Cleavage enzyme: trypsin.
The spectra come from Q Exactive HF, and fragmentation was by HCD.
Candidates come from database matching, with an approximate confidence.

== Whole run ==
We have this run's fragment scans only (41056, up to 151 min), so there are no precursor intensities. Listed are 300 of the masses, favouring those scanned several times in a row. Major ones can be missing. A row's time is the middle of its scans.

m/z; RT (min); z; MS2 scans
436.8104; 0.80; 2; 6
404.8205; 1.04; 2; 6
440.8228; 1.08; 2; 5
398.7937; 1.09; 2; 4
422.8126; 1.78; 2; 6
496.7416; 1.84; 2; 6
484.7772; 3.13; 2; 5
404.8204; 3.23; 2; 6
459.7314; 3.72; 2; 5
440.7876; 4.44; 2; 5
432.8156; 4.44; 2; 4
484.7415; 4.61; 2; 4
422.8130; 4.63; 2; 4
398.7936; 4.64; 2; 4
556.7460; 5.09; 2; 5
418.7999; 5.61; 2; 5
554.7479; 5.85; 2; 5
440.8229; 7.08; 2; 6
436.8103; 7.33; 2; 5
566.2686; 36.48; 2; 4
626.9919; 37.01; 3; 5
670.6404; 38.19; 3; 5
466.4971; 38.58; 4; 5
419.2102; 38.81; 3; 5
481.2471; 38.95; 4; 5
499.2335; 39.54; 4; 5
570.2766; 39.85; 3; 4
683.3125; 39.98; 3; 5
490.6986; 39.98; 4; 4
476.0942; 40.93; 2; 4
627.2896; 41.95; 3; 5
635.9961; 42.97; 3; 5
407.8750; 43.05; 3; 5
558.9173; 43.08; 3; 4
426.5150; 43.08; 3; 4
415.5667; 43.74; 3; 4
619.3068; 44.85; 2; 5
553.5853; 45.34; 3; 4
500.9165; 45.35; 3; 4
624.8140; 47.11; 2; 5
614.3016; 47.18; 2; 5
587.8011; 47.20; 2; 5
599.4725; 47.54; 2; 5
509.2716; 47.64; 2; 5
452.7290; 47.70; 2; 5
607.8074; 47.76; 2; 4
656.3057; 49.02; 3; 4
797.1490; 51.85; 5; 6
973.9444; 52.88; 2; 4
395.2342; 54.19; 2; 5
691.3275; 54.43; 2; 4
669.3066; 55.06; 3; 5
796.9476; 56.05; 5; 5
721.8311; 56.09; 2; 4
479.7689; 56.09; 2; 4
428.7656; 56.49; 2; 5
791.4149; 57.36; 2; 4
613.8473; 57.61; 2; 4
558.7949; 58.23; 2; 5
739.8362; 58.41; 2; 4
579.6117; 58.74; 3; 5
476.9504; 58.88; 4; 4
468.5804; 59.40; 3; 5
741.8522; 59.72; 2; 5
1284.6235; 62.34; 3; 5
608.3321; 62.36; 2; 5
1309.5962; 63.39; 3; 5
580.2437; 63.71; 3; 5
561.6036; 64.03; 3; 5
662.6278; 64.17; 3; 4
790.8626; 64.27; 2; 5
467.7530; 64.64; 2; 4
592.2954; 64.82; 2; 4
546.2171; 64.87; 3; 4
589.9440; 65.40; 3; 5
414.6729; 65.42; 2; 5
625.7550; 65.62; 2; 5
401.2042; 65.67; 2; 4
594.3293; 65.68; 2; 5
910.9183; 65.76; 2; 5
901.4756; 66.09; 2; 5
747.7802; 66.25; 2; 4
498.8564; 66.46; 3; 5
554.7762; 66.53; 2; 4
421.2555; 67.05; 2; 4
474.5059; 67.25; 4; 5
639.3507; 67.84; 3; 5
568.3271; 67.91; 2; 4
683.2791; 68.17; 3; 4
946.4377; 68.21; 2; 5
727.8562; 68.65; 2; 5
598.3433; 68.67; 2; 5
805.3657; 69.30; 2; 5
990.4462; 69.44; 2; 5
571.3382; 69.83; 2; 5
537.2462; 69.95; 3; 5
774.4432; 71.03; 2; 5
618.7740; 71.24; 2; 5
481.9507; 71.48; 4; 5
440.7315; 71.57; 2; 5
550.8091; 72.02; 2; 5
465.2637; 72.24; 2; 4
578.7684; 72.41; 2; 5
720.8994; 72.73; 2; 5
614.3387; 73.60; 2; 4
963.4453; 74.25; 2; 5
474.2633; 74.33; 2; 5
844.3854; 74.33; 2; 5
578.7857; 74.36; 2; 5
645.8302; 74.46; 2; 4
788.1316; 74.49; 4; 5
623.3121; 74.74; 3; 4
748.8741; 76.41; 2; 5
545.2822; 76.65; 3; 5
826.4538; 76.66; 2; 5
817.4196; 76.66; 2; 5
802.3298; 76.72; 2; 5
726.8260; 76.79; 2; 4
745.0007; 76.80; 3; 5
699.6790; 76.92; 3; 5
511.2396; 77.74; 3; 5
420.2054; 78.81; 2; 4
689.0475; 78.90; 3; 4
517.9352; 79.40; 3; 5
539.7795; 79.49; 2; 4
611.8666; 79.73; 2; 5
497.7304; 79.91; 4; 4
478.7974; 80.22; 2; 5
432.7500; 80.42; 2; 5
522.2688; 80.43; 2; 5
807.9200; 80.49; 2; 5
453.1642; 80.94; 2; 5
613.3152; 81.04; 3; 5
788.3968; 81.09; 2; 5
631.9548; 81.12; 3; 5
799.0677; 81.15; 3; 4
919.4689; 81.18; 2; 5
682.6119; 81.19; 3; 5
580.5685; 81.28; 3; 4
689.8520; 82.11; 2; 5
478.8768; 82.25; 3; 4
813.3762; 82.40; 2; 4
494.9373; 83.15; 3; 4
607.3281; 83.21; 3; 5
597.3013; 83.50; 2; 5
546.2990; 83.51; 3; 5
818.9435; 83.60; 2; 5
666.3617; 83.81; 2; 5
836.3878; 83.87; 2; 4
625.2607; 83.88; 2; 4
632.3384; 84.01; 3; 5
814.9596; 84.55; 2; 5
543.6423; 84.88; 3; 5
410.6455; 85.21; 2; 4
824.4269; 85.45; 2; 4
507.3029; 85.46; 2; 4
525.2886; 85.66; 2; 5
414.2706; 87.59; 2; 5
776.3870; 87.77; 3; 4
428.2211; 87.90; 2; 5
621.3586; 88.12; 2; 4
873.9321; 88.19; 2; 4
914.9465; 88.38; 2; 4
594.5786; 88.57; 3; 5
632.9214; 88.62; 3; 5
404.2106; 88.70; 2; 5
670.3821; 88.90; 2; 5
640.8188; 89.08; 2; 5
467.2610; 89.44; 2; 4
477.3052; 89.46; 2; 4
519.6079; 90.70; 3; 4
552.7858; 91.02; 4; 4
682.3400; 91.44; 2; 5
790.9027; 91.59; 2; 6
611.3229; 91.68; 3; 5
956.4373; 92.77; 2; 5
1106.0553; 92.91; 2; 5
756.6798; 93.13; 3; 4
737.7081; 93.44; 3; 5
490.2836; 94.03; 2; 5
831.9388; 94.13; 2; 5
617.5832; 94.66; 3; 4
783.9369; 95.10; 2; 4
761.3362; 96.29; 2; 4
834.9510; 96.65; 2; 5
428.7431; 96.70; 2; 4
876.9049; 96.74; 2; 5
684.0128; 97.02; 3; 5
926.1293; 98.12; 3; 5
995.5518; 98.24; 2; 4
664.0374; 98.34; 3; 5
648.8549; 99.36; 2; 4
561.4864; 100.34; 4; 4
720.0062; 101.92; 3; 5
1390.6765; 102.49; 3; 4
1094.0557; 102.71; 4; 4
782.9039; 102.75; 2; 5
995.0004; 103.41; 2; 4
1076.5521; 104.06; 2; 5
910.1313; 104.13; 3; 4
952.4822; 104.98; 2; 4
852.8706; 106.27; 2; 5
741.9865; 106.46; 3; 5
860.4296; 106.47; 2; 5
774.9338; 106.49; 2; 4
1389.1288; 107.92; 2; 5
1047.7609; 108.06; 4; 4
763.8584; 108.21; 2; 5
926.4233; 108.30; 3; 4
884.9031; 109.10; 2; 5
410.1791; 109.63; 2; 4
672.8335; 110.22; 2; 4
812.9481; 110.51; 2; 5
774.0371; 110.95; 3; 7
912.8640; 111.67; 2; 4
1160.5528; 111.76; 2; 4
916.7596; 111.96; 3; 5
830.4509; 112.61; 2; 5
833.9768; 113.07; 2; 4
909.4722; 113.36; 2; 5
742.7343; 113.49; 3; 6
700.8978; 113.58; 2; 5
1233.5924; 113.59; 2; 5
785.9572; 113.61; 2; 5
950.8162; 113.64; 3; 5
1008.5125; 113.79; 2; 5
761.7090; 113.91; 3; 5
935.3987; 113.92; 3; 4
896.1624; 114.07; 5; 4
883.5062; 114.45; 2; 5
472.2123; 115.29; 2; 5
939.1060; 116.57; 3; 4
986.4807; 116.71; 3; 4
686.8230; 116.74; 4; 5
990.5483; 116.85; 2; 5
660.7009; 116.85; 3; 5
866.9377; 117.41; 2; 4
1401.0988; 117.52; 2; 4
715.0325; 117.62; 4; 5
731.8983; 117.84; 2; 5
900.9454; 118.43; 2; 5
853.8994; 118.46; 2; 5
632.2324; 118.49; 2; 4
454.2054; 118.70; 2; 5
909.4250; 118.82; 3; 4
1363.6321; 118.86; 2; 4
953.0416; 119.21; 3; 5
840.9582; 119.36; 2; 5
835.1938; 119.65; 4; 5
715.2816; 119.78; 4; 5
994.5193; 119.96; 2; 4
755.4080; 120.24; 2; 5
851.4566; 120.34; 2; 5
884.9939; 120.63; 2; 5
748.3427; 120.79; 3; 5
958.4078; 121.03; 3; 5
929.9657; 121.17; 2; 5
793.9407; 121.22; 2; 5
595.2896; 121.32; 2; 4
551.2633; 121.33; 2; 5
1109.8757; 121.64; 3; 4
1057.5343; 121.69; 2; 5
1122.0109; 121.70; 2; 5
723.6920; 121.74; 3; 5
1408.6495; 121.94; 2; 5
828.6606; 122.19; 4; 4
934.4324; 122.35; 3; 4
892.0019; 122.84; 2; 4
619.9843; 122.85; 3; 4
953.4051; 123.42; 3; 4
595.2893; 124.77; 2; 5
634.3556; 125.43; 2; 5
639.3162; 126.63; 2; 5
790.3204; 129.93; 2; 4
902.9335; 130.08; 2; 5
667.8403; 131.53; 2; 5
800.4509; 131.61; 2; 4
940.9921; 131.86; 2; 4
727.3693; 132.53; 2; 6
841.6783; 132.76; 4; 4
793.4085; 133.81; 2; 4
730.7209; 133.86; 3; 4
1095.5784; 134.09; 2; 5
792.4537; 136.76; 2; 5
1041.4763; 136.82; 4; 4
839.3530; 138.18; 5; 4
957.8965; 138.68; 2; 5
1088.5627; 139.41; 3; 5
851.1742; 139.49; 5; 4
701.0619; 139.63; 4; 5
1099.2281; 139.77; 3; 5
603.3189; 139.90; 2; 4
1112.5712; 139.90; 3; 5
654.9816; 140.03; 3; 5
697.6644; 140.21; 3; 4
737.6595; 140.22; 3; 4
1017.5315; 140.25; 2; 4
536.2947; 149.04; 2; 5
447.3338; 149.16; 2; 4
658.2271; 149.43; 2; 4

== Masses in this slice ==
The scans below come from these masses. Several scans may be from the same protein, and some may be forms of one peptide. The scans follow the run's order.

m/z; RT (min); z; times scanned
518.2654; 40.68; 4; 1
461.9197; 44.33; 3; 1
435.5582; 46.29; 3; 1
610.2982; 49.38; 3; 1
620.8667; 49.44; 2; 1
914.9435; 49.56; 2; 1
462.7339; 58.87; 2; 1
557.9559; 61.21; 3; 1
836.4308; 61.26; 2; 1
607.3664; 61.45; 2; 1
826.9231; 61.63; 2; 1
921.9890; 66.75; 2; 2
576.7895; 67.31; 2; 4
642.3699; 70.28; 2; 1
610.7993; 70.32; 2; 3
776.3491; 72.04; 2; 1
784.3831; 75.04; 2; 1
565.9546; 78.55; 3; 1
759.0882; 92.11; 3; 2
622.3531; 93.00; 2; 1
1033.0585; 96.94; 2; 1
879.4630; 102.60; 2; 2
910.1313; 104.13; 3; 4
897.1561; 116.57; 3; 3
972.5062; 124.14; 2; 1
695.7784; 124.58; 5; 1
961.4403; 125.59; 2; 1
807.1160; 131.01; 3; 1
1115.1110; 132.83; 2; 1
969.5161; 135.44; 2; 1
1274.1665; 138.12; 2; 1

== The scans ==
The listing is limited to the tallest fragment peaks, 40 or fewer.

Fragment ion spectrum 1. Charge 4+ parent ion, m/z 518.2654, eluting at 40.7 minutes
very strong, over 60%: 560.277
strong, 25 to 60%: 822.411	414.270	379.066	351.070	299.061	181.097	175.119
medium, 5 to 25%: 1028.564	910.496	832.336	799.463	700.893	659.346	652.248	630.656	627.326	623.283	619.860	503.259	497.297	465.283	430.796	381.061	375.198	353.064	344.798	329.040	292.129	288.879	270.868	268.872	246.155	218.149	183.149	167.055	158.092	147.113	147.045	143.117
Ion assignments: 147.113 -> y1, 218.149 -> y2, 414.270 -> y4, 799.463 -> y7, 1028.564 -> y9, 619.860 -> y11^2, 292.129 -> b2, 832.336 -> b7, 910.496 -> y8-17
Candidate: YQQHGM(ox)APLTQEQKPVAK
Chance of being right: 90%
Other contenders: none found

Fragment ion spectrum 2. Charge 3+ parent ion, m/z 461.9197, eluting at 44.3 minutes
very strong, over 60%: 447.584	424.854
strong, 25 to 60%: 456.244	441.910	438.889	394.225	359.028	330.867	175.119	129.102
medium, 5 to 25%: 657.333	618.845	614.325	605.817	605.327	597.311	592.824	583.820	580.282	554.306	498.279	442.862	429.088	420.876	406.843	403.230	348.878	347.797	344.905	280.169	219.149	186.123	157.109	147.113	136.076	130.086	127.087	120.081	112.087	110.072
Ion assignments: 175.119 -> y1, 403.230 -> y3, 280.169 -> y4^2, 394.225 -> y6^2, 614.325 -> y10^2, 597.311 -> b5, 157.109 -> y1-18, 657.333 -> y5-17, 605.817 -> y10-17^2, 580.282 -> b5-17, 456.244 -> p-17^3, 112.087 -> imm(R-17)
Candidate: RPGK(carb)DLDRIDR
Chance of being right: 80%
Other contenders: other - 20%

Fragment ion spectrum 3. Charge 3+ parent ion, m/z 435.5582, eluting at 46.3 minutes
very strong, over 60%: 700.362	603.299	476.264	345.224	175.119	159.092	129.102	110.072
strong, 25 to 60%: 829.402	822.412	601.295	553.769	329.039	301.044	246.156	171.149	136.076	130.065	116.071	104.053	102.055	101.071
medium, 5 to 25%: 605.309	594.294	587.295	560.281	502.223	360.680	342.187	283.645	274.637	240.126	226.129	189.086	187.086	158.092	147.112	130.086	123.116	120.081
Ion assignments: 175.119 -> y1, 345.224 -> y3, 476.264 -> y4, 605.309 -> y5, 553.769 -> y9^2, 603.299 -> y10^2, 700.362 -> b6, 829.402 -> b7, 158.092 -> y1-17, 587.295 -> y5-18, 594.294 -> y10-18^2, 171.149 -> a2, 502.223 -> int(RTED), 102.055 -> imm(E), 104.053 -> imm(M)
Candidate: VVRTEDEMGLR
Chance of being right: 99%
Other contenders: none found

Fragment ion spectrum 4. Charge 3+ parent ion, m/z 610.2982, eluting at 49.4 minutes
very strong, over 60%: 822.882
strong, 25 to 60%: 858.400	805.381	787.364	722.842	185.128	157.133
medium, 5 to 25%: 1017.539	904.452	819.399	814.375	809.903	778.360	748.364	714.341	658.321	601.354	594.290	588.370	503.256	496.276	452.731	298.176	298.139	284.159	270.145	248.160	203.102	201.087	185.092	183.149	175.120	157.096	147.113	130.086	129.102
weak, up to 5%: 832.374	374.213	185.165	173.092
Ion assignments: 175.120 -> y1, 374.213 -> y3, 503.256 -> y4, 832.374 -> y7, 594.290 -> y10^2, 658.321 -> y11^2, 722.842 -> y12^2, 787.364 -> y13^2, 822.882 -> y14^2, 858.400 -> y15^2, 185.128 -> b2, 814.375 -> y7-18, 778.360 -> y13-18^2, 157.133 -> a2, 173.092 -> int(AE-28), 201.087 -> int(AE)
Candidate: LAAEEQAQREAEEQAR
Chance of being right: 99%
Other contenders: none found

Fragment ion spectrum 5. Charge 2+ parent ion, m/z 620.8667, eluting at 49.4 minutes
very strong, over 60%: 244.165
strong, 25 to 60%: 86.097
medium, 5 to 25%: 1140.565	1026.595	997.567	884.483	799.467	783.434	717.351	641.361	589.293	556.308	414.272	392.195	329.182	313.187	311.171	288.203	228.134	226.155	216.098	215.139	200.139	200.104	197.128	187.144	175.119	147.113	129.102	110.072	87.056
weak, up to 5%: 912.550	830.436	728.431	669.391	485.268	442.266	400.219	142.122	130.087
Ion assignments: 147.113 -> y1, 244.165 -> y2, 728.431 -> y6, 799.467 -> y7, 912.550 -> y8, 1026.595 -> y9, 215.139 -> b2, 329.182 -> b3, 442.266 -> b4, 641.361 -> b6, 997.567 -> b9, 129.102 -> y1-18, 130.087 -> y1-17, 226.155 -> y2-18, 197.128 -> b2-18, 311.171 -> b3-18, 187.144 -> a2, 414.272 -> a4, 200.104 -> int(AQ), 200.139 -> int(NL-28), 216.098 -> int(TN), 228.134 -> int(NL), 313.187 -> int(LAQ), 400.219 -> int(TNLA), 485.268 -> int(QLKD), 86.097 -> imm(L/I), 87.056 -> imm(N)
Candidate: ITNLAQLKDPK
Chance of being right: 99%
Other contenders: none found

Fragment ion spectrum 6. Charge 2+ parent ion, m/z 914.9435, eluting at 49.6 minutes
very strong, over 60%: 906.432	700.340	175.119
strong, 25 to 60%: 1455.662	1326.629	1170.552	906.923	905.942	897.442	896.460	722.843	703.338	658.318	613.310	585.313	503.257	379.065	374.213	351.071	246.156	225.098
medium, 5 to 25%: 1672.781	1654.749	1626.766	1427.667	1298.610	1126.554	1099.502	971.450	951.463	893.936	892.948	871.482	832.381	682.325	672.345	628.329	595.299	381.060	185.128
Same neutral mass as scan 4, at another charge and at about the same time. The peaks in common include that scan's b2, y1, y3, y4, y7, y11^2 and y12^2.
Ion assignments: 175.119 -> y1, 246.156 -> y2, 374.213 -> y3, 503.257 -> y4, 703.338 -> y6, 832.381 -> y7, 658.318 -> y11^2, 722.843 -> y12^2, 185.128 -> b2, 1126.554 -> b10, 1326.629 -> b12, 1455.662 -> b13, 1654.749 -> b15, 971.450 -> y8-17, 1099.502 -> y9-17, 1170.552 -> y10-17, 1298.610 -> y11-17, 1427.667 -> y12-17, 1626.766 -> y14-18, 905.942 -> p-18^2, 906.432 -> p-17^2
Candidate: LAAEEQAQREAEEQAR
Chance of being right: 99%
Other contenders: none found

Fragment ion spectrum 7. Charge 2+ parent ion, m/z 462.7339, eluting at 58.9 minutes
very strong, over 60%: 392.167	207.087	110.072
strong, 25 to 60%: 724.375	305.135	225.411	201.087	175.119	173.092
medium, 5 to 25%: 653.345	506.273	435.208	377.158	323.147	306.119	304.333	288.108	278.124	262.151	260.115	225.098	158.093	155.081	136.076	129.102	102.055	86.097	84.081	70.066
Ion assignments: 175.119 -> y1, 506.273 -> y4, 653.345 -> y5, 724.375 -> y6, 201.087 -> b2, 158.093 -> y1-17, 173.092 -> a2, 102.055 -> imm(E)
Candidate: AEAFVTMR
Chance of being right: 98%
Other contenders: none found

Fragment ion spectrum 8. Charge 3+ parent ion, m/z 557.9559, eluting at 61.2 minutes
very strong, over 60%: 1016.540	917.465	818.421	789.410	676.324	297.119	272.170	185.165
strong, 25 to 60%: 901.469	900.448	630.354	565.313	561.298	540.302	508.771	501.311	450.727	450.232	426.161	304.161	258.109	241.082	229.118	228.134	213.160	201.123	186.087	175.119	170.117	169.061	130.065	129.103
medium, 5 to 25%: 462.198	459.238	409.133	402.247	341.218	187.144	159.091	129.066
Ion assignments: 175.119 -> y1, 304.161 -> y2, 561.298 -> y4, 676.324 -> y5, 789.410 -> y6, 917.465 -> y7, 459.238 -> y7^2, 1016.540 -> y8, 508.771 -> y8^2, 565.313 -> y9^2, 900.448 -> y7-17, 450.232 -> y7-18^2, 450.727 -> y7-17^2, 169.061 -> b2-18, 297.119 -> b3-18, 426.161 -> b4-18, 185.165 -> int(VI-28), 186.087 -> int(GQ), 201.123 -> int(EV-28), 213.160 -> int(VI), 228.134 -> int(VQ), 229.118 -> int(EV), 258.109 -> int(QE), 341.218 -> int(IVQ)
Candidate: EGQEVIVQIDKEER
Chance of being right: 99%
Other contenders: none found

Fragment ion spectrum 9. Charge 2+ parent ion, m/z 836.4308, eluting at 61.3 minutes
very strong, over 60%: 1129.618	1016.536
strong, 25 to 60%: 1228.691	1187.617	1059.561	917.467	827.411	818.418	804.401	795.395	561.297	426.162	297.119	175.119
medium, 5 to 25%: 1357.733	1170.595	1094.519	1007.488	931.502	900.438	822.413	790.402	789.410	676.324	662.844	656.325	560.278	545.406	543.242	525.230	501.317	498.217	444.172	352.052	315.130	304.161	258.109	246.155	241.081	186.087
Same neutral mass as scan 8, in a different charge state and at about the same time. Shared peaks include scan 8's y1, y2, y4, y5, y6, y7 and y8.
Ion assignments: 175.119 -> y1, 304.161 -> y2, 561.297 -> y4, 676.324 -> y5, 789.410 -> y6, 917.467 -> y7, 1016.536 -> y8, 1129.618 -> y9, 1228.691 -> y10, 1357.733 -> y11, 315.130 -> b3, 444.172 -> b4, 543.242 -> b5, 656.325 -> b6, 900.438 -> y7-17, 297.119 -> b3-18, 426.162 -> b4-18, 525.230 -> b5-18, 186.087 -> int(GQ), 258.109 -> int(QE)
Candidate: EGQEVIVQIDKEER
Chance of being right: 99%
Other contenders: none found

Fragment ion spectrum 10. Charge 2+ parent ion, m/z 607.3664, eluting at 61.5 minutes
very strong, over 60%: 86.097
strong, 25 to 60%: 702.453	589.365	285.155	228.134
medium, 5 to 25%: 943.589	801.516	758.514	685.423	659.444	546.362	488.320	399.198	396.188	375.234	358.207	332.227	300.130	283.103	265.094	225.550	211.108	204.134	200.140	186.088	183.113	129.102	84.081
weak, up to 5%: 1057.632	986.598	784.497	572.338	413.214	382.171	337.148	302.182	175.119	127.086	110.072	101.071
Ion assignments: 204.134 -> y2, 375.234 -> y3, 488.320 -> y4, 589.365 -> y5, 702.453 -> y6, 801.516 -> y7, 986.598 -> y9, 228.134 -> b2, 285.155 -> b3, 413.214 -> b4, 129.102 -> y1-18, 358.207 -> y3-17, 572.338 -> y5-17, 685.423 -> y6-17, 784.497 -> y7-17, 211.108 -> b2-17, 396.188 -> b4-17, 200.140 -> a2, 186.088 -> int(GQ), 300.130 -> int(NGQ), 399.198 -> int(NGQV), 84.081 -> imm(K-17), 86.097 -> imm(L/I), 101.071 -> imm(Q)
Candidate: INGQVITIK(carb)GK
Chance of being right: 90%
Other contenders: none found

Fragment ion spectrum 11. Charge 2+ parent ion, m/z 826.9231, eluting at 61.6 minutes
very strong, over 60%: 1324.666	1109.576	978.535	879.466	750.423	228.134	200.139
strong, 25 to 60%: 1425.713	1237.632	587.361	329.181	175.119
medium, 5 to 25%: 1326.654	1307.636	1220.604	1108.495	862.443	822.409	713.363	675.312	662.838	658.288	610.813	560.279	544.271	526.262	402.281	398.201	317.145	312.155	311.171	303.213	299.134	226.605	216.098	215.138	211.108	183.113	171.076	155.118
Ion assignments: 175.119 -> y1, 303.213 -> y2, 402.281 -> y3, 587.361 -> y5, 750.423 -> y6, 879.466 -> y7, 978.535 -> y8, 1109.576 -> y9, 1237.632 -> y10, 1324.666 -> y11, 662.838 -> y11^2, 1425.713 -> y12, 713.363 -> y12^2, 228.134 -> b2, 329.181 -> b3, 544.271 -> b5, 675.312 -> b6, 862.443 -> y7-17, 1220.604 -> y10-17, 610.813 -> y10-17^2, 1307.636 -> y11-17, 211.108 -> b2-17, 311.171 -> b3-18, 312.155 -> b3-17, 398.201 -> b4-18, 526.262 -> b5-18, 658.288 -> b6-17, 200.139 -> a2, 215.138 -> int(LT), 216.098 -> int(SQ), 299.134 -> int(TSQ-18), 317.145 -> int(TSQ)
Candidate: NLTSQMVEYGQVKR
Chance of being right: 99%
Other contenders: none found

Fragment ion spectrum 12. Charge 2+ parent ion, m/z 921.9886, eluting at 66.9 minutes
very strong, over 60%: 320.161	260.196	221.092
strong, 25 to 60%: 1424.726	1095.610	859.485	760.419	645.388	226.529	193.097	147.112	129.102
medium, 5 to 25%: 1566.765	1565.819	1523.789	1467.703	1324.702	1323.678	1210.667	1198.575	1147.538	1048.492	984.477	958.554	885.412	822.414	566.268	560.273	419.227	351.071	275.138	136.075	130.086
Ion assignments: 147.112 -> y1, 260.196 -> y2, 645.388 -> y6, 760.419 -> y7, 859.485 -> y8, 958.554 -> y9, 1095.610 -> y10, 1323.678 -> y12, 1424.726 -> y13, 1523.789 -> y14, 221.092 -> b2, 320.161 -> b3, 419.227 -> b4, 885.412 -> b8, 984.477 -> b9, 1198.575 -> b11, 129.102 -> y1-18, 130.086 -> y1-17, 1467.703 -> b14-17, 1566.765 -> b15-17, 193.097 -> a2, 136.075 -> imm(Y)
Candidate: GYVVTNNHVVDNATVIK
Chance of being right: 99%
Other contenders: none found

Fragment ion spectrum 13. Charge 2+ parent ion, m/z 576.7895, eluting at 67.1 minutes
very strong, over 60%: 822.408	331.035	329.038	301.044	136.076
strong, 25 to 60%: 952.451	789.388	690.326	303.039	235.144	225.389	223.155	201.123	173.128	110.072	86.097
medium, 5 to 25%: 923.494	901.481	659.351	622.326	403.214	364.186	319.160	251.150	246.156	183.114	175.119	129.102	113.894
Ion assignments: 175.119 -> y1, 403.214 -> y3, 690.326 -> y6, 789.388 -> y7, 952.451 -> y8, 201.123 -> b2, 364.186 -> b3, 183.114 -> b2-18, 173.128 -> a2, 86.097 -> imm(L/I), 136.076 -> imm(Y)
Candidate: SLYVDTAPMR
Chance of being right: 99%
Other contenders: none found

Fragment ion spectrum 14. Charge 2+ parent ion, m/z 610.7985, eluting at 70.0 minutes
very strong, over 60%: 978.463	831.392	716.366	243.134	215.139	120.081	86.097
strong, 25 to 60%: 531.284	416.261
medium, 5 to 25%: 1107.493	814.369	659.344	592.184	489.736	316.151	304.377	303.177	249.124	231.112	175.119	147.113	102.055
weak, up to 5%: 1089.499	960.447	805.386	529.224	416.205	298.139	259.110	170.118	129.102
Ion assignments: 175.119 -> y1, 303.177 -> y2, 416.261 -> y3, 531.284 -> y4, 659.344 -> y5, 716.366 -> y6, 831.392 -> y7, 416.205 -> y7^2, 978.463 -> y8, 489.736 -> y8^2, 1107.493 -> y9, 243.134 -> b2, 814.369 -> y7-17, 960.447 -> y8-18, 1089.499 -> y9-18, 215.139 -> a2, 86.097 -> imm(L/I), 102.055 -> imm(E), 120.081 -> imm(F)
Candidate: LEFN(deam)GQDLQR
Chance of being right: 99%
Other contenders: none found

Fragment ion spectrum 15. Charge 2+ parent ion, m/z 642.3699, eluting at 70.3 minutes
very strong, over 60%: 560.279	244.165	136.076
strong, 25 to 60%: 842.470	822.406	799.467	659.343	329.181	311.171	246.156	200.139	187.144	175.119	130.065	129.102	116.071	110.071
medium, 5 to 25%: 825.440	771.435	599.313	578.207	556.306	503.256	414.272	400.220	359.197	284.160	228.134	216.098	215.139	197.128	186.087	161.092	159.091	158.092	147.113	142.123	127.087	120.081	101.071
Compared with scan 5, the neutral mass is about 43.01 Da heavier. Shared peaks include that scan's b2, b3, y1 and y2. Shifted by that mass: that scan's y6 to 771.435, y7 to 842.470.
Ion assignments: 147.113 -> y1, 244.165 -> y2, 359.197 -> y3, 771.435 -> y6, 842.470 -> y7, 215.139 -> b2, 329.181 -> b3, 129.102 -> y1-18, 825.440 -> y7-17, 197.128 -> b2-18, 311.171 -> b3-18, 187.144 -> a2, 400.220 -> int(LK(carb)D), 101.071 -> imm(Q)
Candidate: ITNLAQLK(carb)DPK
Chance of being right: 90%
Other contenders: none found

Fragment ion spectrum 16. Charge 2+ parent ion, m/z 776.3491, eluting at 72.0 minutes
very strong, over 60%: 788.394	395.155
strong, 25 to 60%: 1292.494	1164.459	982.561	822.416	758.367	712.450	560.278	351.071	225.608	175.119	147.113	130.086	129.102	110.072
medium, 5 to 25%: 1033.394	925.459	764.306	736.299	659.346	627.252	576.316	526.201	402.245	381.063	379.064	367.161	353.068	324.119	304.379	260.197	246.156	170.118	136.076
Ion assignments: 147.113 -> y1, 260.197 -> y2, 576.316 -> y5, 788.394 -> y7, 925.459 -> y8, 324.119 -> b3, 395.155 -> b4, 526.201 -> b5, 627.252 -> b6, 764.306 -> b7, 1033.394 -> b10, 1164.459 -> b11, 1292.494 -> b12, 129.102 -> y1-18, 130.086 -> y1-17, 367.161 -> a4, 110.072 -> imm(H)
Candidate: (pyro)-QPDAMTHPDGMQIK
Chance of being right: 99%
Other contenders: none found

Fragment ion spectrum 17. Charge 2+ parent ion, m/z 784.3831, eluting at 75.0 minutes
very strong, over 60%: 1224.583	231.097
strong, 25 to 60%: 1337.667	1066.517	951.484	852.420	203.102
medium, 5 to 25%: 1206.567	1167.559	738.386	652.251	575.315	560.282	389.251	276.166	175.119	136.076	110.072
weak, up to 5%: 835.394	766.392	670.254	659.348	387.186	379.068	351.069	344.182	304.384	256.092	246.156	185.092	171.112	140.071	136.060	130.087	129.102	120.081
Ion assignments: 175.119 -> y1, 276.166 -> y2, 389.251 -> y3, 575.315 -> y5, 852.420 -> y7, 951.484 -> y8, 1066.517 -> y9, 1167.559 -> y10, 1224.583 -> y11, 1337.667 -> y12, 231.097 -> b2, 344.182 -> b3, 835.394 -> y7-17, 1206.567 -> y11-18, 203.102 -> a2, 171.112 -> int(IG), 387.186 -> int(IGTD), 136.076 -> imm(Y)
Candidate: TEIGTDVNYGEITR
Chance of being right: 99%
Other contenders: none found

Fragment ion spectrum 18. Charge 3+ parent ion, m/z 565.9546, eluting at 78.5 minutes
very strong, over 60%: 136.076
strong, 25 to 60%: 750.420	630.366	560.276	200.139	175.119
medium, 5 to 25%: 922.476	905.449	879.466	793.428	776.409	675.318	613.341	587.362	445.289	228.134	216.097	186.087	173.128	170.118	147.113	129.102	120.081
Relative to scan 11, the neutral mass is about 43.01 Da heavier. The peaks in common include that scan's b2, b6 and y1. Shifted by that mass: that scan's y3 to 445.289, y5 to 630.366, y6 to 793.428, y7 to 922.476.
Ion assignments: 175.119 -> y1, 445.289 -> y3, 630.366 -> y5, 793.428 -> y6, 922.476 -> y7, 228.134 -> b2, 675.318 -> b6, 613.341 -> y5-17, 776.409 -> y6-17, 905.449 -> y7-17, 200.139 -> a2, 560.276 -> p-17^3, 186.087 -> int(GQ), 216.097 -> int(SQ), 136.076 -> imm(Y)
Candidate: NLTSQMVEYGQVK(carb)R
Chance of being right: 90%
Other contenders: none found

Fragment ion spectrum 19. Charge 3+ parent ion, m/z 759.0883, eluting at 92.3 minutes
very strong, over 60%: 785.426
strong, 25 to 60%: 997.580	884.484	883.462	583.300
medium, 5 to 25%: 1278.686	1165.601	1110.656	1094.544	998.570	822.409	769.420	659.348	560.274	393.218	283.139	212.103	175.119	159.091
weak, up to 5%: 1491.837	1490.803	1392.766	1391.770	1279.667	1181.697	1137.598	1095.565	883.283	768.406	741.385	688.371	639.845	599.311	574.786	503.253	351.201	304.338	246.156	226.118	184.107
Ion assignments: 175.119 -> y1, 688.371 -> y6, 785.426 -> y7, 393.218 -> y7^2, 884.484 -> y8, 997.580 -> y9, 1110.656 -> y10, 1181.697 -> y11, 883.462 -> b8, 1094.544 -> b10, 1165.601 -> b11, 583.300 -> b11^2, 1278.686 -> b12, 639.845 -> b12^2, 1391.770 -> b13, 1490.803 -> b14, 768.406 -> y7-17, 574.786 -> b11-17^2, 1137.598 -> a11, 184.107 -> int(PN-28), 212.103 -> int(PN), 226.118 -> int(QP), 283.139 -> int(PNA), 1392.766 -> b13+i
Candidate: ARIDEGIQPNAILVPQQGVTR
Chance of being right: 90%
Other contenders: none found

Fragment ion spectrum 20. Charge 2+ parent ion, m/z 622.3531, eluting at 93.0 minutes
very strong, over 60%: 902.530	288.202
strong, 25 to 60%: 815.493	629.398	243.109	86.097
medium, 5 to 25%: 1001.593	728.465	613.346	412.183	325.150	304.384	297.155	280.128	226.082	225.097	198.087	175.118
Ion assignments: 175.118 -> y1, 288.202 -> y2, 728.465 -> y6, 815.493 -> y7, 902.530 -> y8, 1001.593 -> y9, 243.109 -> b2, 225.097 -> b2-18, 226.082 -> b2-17, 325.150 -> b3-17, 412.183 -> b4-17, 613.346 -> p-18^2, 86.097 -> imm(L/I)
Candidate: QNVSSIVIDLR
Chance of being right: 98%
Other contenders: none found

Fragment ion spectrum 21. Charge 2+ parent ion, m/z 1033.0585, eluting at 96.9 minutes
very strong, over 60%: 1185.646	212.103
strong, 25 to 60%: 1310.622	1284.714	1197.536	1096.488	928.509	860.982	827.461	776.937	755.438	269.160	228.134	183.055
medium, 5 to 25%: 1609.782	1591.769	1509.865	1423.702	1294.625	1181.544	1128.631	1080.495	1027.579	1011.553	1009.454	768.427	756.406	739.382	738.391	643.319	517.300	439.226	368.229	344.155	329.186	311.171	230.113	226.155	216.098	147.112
Ion assignments: no assignments
Candidate: no peptide assigned

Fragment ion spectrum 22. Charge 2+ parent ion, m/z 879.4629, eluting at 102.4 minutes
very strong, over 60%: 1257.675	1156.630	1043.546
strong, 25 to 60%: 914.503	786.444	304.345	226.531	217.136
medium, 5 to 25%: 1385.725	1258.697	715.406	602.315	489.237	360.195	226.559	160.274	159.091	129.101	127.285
Ion assignments: no assignments
Candidate: no peptide assigned

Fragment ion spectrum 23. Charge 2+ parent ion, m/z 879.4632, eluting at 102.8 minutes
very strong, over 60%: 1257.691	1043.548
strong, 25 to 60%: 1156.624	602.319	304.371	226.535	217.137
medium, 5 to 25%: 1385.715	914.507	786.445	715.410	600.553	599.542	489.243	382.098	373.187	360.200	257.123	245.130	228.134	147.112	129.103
Ion assignments: no assignments
Candidate: no reliable match

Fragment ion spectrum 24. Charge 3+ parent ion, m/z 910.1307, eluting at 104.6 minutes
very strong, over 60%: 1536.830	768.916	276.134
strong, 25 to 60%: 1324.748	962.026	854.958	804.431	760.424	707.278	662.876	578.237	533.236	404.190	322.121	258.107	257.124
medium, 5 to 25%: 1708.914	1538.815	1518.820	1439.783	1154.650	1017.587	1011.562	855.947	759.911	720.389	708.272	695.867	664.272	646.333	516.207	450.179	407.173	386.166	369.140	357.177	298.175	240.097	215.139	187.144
Ion assignments: 760.424 -> y7, 1017.587 -> y9, 1154.650 -> y10, 1324.748 -> y12, 662.876 -> y12^2, 708.272 -> b5, 1518.820 -> y14-17, 759.911 -> y14-17^2
Candidate: (fo)-M(ox)FQQEVTITAPNGLHTRPAAQFVK
Chance of being right: 25%
Other contenders: other - 75%

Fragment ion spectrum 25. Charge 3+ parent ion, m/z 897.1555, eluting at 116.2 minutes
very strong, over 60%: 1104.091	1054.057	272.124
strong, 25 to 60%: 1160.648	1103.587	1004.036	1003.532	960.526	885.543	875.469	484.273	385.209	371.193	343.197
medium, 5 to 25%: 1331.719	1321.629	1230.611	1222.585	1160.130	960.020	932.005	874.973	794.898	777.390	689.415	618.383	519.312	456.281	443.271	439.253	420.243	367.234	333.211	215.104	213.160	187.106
Ion assignments: no assignments
Candidate: unassigned

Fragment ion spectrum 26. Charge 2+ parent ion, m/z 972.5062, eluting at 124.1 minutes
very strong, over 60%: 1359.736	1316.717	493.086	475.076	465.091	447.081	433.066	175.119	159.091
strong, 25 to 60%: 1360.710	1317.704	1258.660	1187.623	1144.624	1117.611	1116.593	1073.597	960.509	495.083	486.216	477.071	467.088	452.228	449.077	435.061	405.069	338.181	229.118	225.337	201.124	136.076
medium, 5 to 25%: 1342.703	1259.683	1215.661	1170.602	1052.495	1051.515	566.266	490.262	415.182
Ion assignments: 175.119 -> y1, 490.262 -> y4, 960.509 -> y8, 1116.593 -> y10, 1187.623 -> y11, 1258.660 -> y12, 1359.736 -> y13, 229.118 -> b2, 415.182 -> b4, 486.216 -> b5, 1170.602 -> y11-17, 1342.703 -> y13-17, 201.124 -> a2
Candidate: DIADAVTAAGVEVAK(carb)SEVR
Chance of being right: 80%
Other contenders: other - 20%

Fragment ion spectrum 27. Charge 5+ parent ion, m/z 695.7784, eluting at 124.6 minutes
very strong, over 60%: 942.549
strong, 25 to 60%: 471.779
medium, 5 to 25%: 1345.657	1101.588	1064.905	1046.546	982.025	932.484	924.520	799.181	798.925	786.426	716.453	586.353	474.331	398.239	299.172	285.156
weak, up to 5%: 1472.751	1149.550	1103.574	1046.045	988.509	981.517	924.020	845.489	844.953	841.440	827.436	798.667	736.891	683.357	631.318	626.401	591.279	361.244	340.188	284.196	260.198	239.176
Ion assignments: 260.198 -> y2, 361.244 -> y3, 474.331 -> y4, 716.453 -> y6, 845.489 -> y7, 942.549 -> y8, 471.779 -> y8^2, 586.353 -> y10^2, 736.891 -> y13^2, 786.426 -> y14^2, 924.020 -> y16^2, 981.517 -> y17^2, 1046.045 -> y18^2, 284.196 -> b3, 285.156 -> int(ANV), 299.172 -> int(IAN), 340.188 -> int(PEL), 398.239 -> int(IANV), 683.357 -> int(PELELT), 924.520 -> y16^2+i, 982.025 -> y17^2+i, 1046.546 -> y18^2+i
Candidate: VAIANVLKEEGFIEDFKVEGDTKPELELTLK
Chance of being right: 90%
Other contenders: none found

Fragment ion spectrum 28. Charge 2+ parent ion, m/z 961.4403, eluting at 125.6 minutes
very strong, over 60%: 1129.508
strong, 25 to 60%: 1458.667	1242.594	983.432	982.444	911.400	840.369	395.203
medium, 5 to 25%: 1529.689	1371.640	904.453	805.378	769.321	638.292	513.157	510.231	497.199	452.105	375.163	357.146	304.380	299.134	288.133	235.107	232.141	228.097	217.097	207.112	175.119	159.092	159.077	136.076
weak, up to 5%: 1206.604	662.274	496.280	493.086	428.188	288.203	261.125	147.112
Ion assignments: 175.119 -> y1, 232.141 -> y2, 395.203 -> y3, 510.231 -> y4, 638.292 -> y5, 769.321 -> y6, 840.369 -> y7, 911.400 -> y8, 982.444 -> y9, 1129.508 -> y10, 1242.594 -> y11, 1371.640 -> y12, 1458.667 -> y13, 1529.689 -> y14, 235.107 -> b2, 217.097 -> b2-18, 288.133 -> b3-18, 375.163 -> b4-18, 662.274 -> b7-18, 207.112 -> a2, 159.077 -> int(SA), 136.076 -> imm(Y)
Candidate: FSASASEIFAAAMQDYGR
Chance of being right: 99%
Other contenders: none found

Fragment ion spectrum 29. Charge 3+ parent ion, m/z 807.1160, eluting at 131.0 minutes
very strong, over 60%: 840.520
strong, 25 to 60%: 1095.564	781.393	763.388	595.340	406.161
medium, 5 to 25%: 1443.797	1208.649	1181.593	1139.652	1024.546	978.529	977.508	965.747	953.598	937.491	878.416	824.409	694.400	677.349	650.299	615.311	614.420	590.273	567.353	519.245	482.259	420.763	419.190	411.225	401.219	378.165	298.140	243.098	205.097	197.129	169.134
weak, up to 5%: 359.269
Ion assignments: 359.269 -> y3, 614.420 -> y6, 840.520 -> y8, 420.763 -> y8^2, 953.598 -> y9, 1139.652 -> y11, 781.393 -> b7, 977.508 -> b9, 1181.593 -> b11, 763.388 -> b7-18, 169.134 -> int(VP-28), 197.129 -> int(VP), 205.097 -> int(FG), 298.140 -> int(PEA), 401.219 -> int(PVFG), 411.225 -> int(ALPE), 419.190 -> int(FGVD), 482.259 -> int(PEALA), 595.340 -> int(PEALAL), 615.311 -> int(PVFGVD)
Candidate: AHNK(carb)TSVPVFGVDALPEALALVK
Chance of being right: 40%
Other contenders: other - 60%

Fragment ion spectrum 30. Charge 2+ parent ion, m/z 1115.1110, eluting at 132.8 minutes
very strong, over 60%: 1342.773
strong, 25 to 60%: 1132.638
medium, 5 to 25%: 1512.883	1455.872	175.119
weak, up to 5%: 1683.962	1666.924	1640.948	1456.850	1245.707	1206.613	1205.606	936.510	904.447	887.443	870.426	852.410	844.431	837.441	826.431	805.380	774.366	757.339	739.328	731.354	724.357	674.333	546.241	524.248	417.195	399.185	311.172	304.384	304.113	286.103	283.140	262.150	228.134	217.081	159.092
Ion assignments: 175.119 -> y1, 524.248 -> y4, 724.357 -> y6, 837.441 -> y7, 936.510 -> y8, 1132.638 -> y10, 1245.707 -> y11, 1342.773 -> y12, 1455.872 -> y13, 1512.883 -> y14, 1683.962 -> y15, 217.081 -> b2, 304.113 -> b3, 417.195 -> b4, 546.241 -> b5, 774.366 -> b7, 887.443 -> b8, 1666.924 -> y15-17, 286.103 -> b3-18, 399.185 -> b4-18, 757.339 -> b7-17, 870.426 -> b8-17
Candidate: TDSIEK(carb)GLPIPVVITVYADR
Chance of being right: 90%
Other contenders: none found

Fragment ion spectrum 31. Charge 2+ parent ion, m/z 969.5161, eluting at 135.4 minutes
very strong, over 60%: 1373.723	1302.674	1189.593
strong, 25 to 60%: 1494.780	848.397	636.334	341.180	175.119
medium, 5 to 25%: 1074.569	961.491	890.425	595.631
Ion assignments: 175.119 -> y1, 848.397 -> y8, 961.491 -> y9, 1074.569 -> y10, 1189.593 -> y11, 1302.674 -> y12, 1373.723 -> y13, 636.334 -> b6, 341.180 -> int(PDK)
Candidate: (pyro)-QLPDKAIDLIDEAASSIR
Chance of being right: 90%
Other contenders: none found

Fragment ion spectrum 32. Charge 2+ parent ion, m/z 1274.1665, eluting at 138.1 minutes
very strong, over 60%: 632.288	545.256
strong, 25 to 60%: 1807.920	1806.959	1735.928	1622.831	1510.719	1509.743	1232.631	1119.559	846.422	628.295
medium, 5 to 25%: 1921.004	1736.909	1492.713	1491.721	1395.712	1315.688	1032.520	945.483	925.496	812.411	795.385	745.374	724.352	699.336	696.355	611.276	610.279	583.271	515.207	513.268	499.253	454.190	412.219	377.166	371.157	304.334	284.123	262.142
Ion assignments: 262.142 -> y2, 377.166 -> y3, 545.256 -> y5, 632.288 -> y6, 745.374 -> y7, 846.422 -> y8, 945.483 -> y9, 1032.520 -> y10, 1119.559 -> y11, 1232.631 -> y12, 1395.712 -> y13, 1509.743 -> y14, 1622.831 -> y15, 1735.928 -> y16, 1806.959 -> y17, 513.268 -> b5, 628.295 -> b6, 812.411 -> b8, 925.496 -> b9, 1315.688 -> b12, 1491.721 -> y14-18, 1492.713 -> y14-17, 610.279 -> b6-18, 611.276 -> b6-17, 724.352 -> b7-17, 795.385 -> b8-17, 284.123 -> int(PAD), 371.157 -> int(SPAD), 412.219 -> int(PADK)
Candidate: LGVENDIALLNYLSSVTLSPADKD
Chance of being right: 99%
Other contenders: none found

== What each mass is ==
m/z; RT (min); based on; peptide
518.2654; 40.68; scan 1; YQQHGM(ox)APLTQEQKPVAK
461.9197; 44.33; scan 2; RPGK(carb)DLDRIDR (uncertain)
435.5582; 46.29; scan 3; VVRTEDEMGLR
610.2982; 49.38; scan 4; LAAEEQAQREAEEQAR
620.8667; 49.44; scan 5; ITNLAQLKDPK
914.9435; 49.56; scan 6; LAAEEQAQREAEEQAR
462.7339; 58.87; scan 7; AEAFVTMR
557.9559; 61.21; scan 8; EGQEVIVQIDKEER
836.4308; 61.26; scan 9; EGQEVIVQIDKEER
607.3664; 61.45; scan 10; INGQVITIK(carb)GK
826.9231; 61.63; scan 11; NLTSQMVEYGQVKR
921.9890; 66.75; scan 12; GYVVTNNHVVDNATVIK
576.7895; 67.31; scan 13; SLYVDTAPMR
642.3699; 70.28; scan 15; ITNLAQLK(carb)DPK
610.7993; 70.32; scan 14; LEFN(deam)GQDLQR
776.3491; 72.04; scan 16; (pyro)-QPDAMTHPDGMQIK
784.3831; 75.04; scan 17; TEIGTDVNYGEITR
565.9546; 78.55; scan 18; NLTSQMVEYGQVK(carb)R
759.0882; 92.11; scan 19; ARIDEGIQPNAILVPQQGVTR
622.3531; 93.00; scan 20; QNVSSIVIDLR
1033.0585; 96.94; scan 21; not assigned
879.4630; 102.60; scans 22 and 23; not assigned
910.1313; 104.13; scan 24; (fo)-M(ox)FQQEVTITAPNGLHTRPAAQFVK (only a guess)
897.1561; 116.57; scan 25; not assigned
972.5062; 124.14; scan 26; DIADAVTAAGVEVAK(carb)SEVR (uncertain)
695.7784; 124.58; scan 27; VAIANVLKEEGFIEDFKVEGDTKPELELTLK
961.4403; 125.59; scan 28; FSASASEIFAAAMQDYGR
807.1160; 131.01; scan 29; AHNK(carb)TSVPVFGVDALPEALALVK (only a guess)
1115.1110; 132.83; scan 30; TDSIEK(carb)GLPIPVVITVYADR
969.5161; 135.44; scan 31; (pyro)-QLPDKAIDLIDEAASSIR
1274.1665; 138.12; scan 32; LGVENDIALLNYLSSVTLSPADKD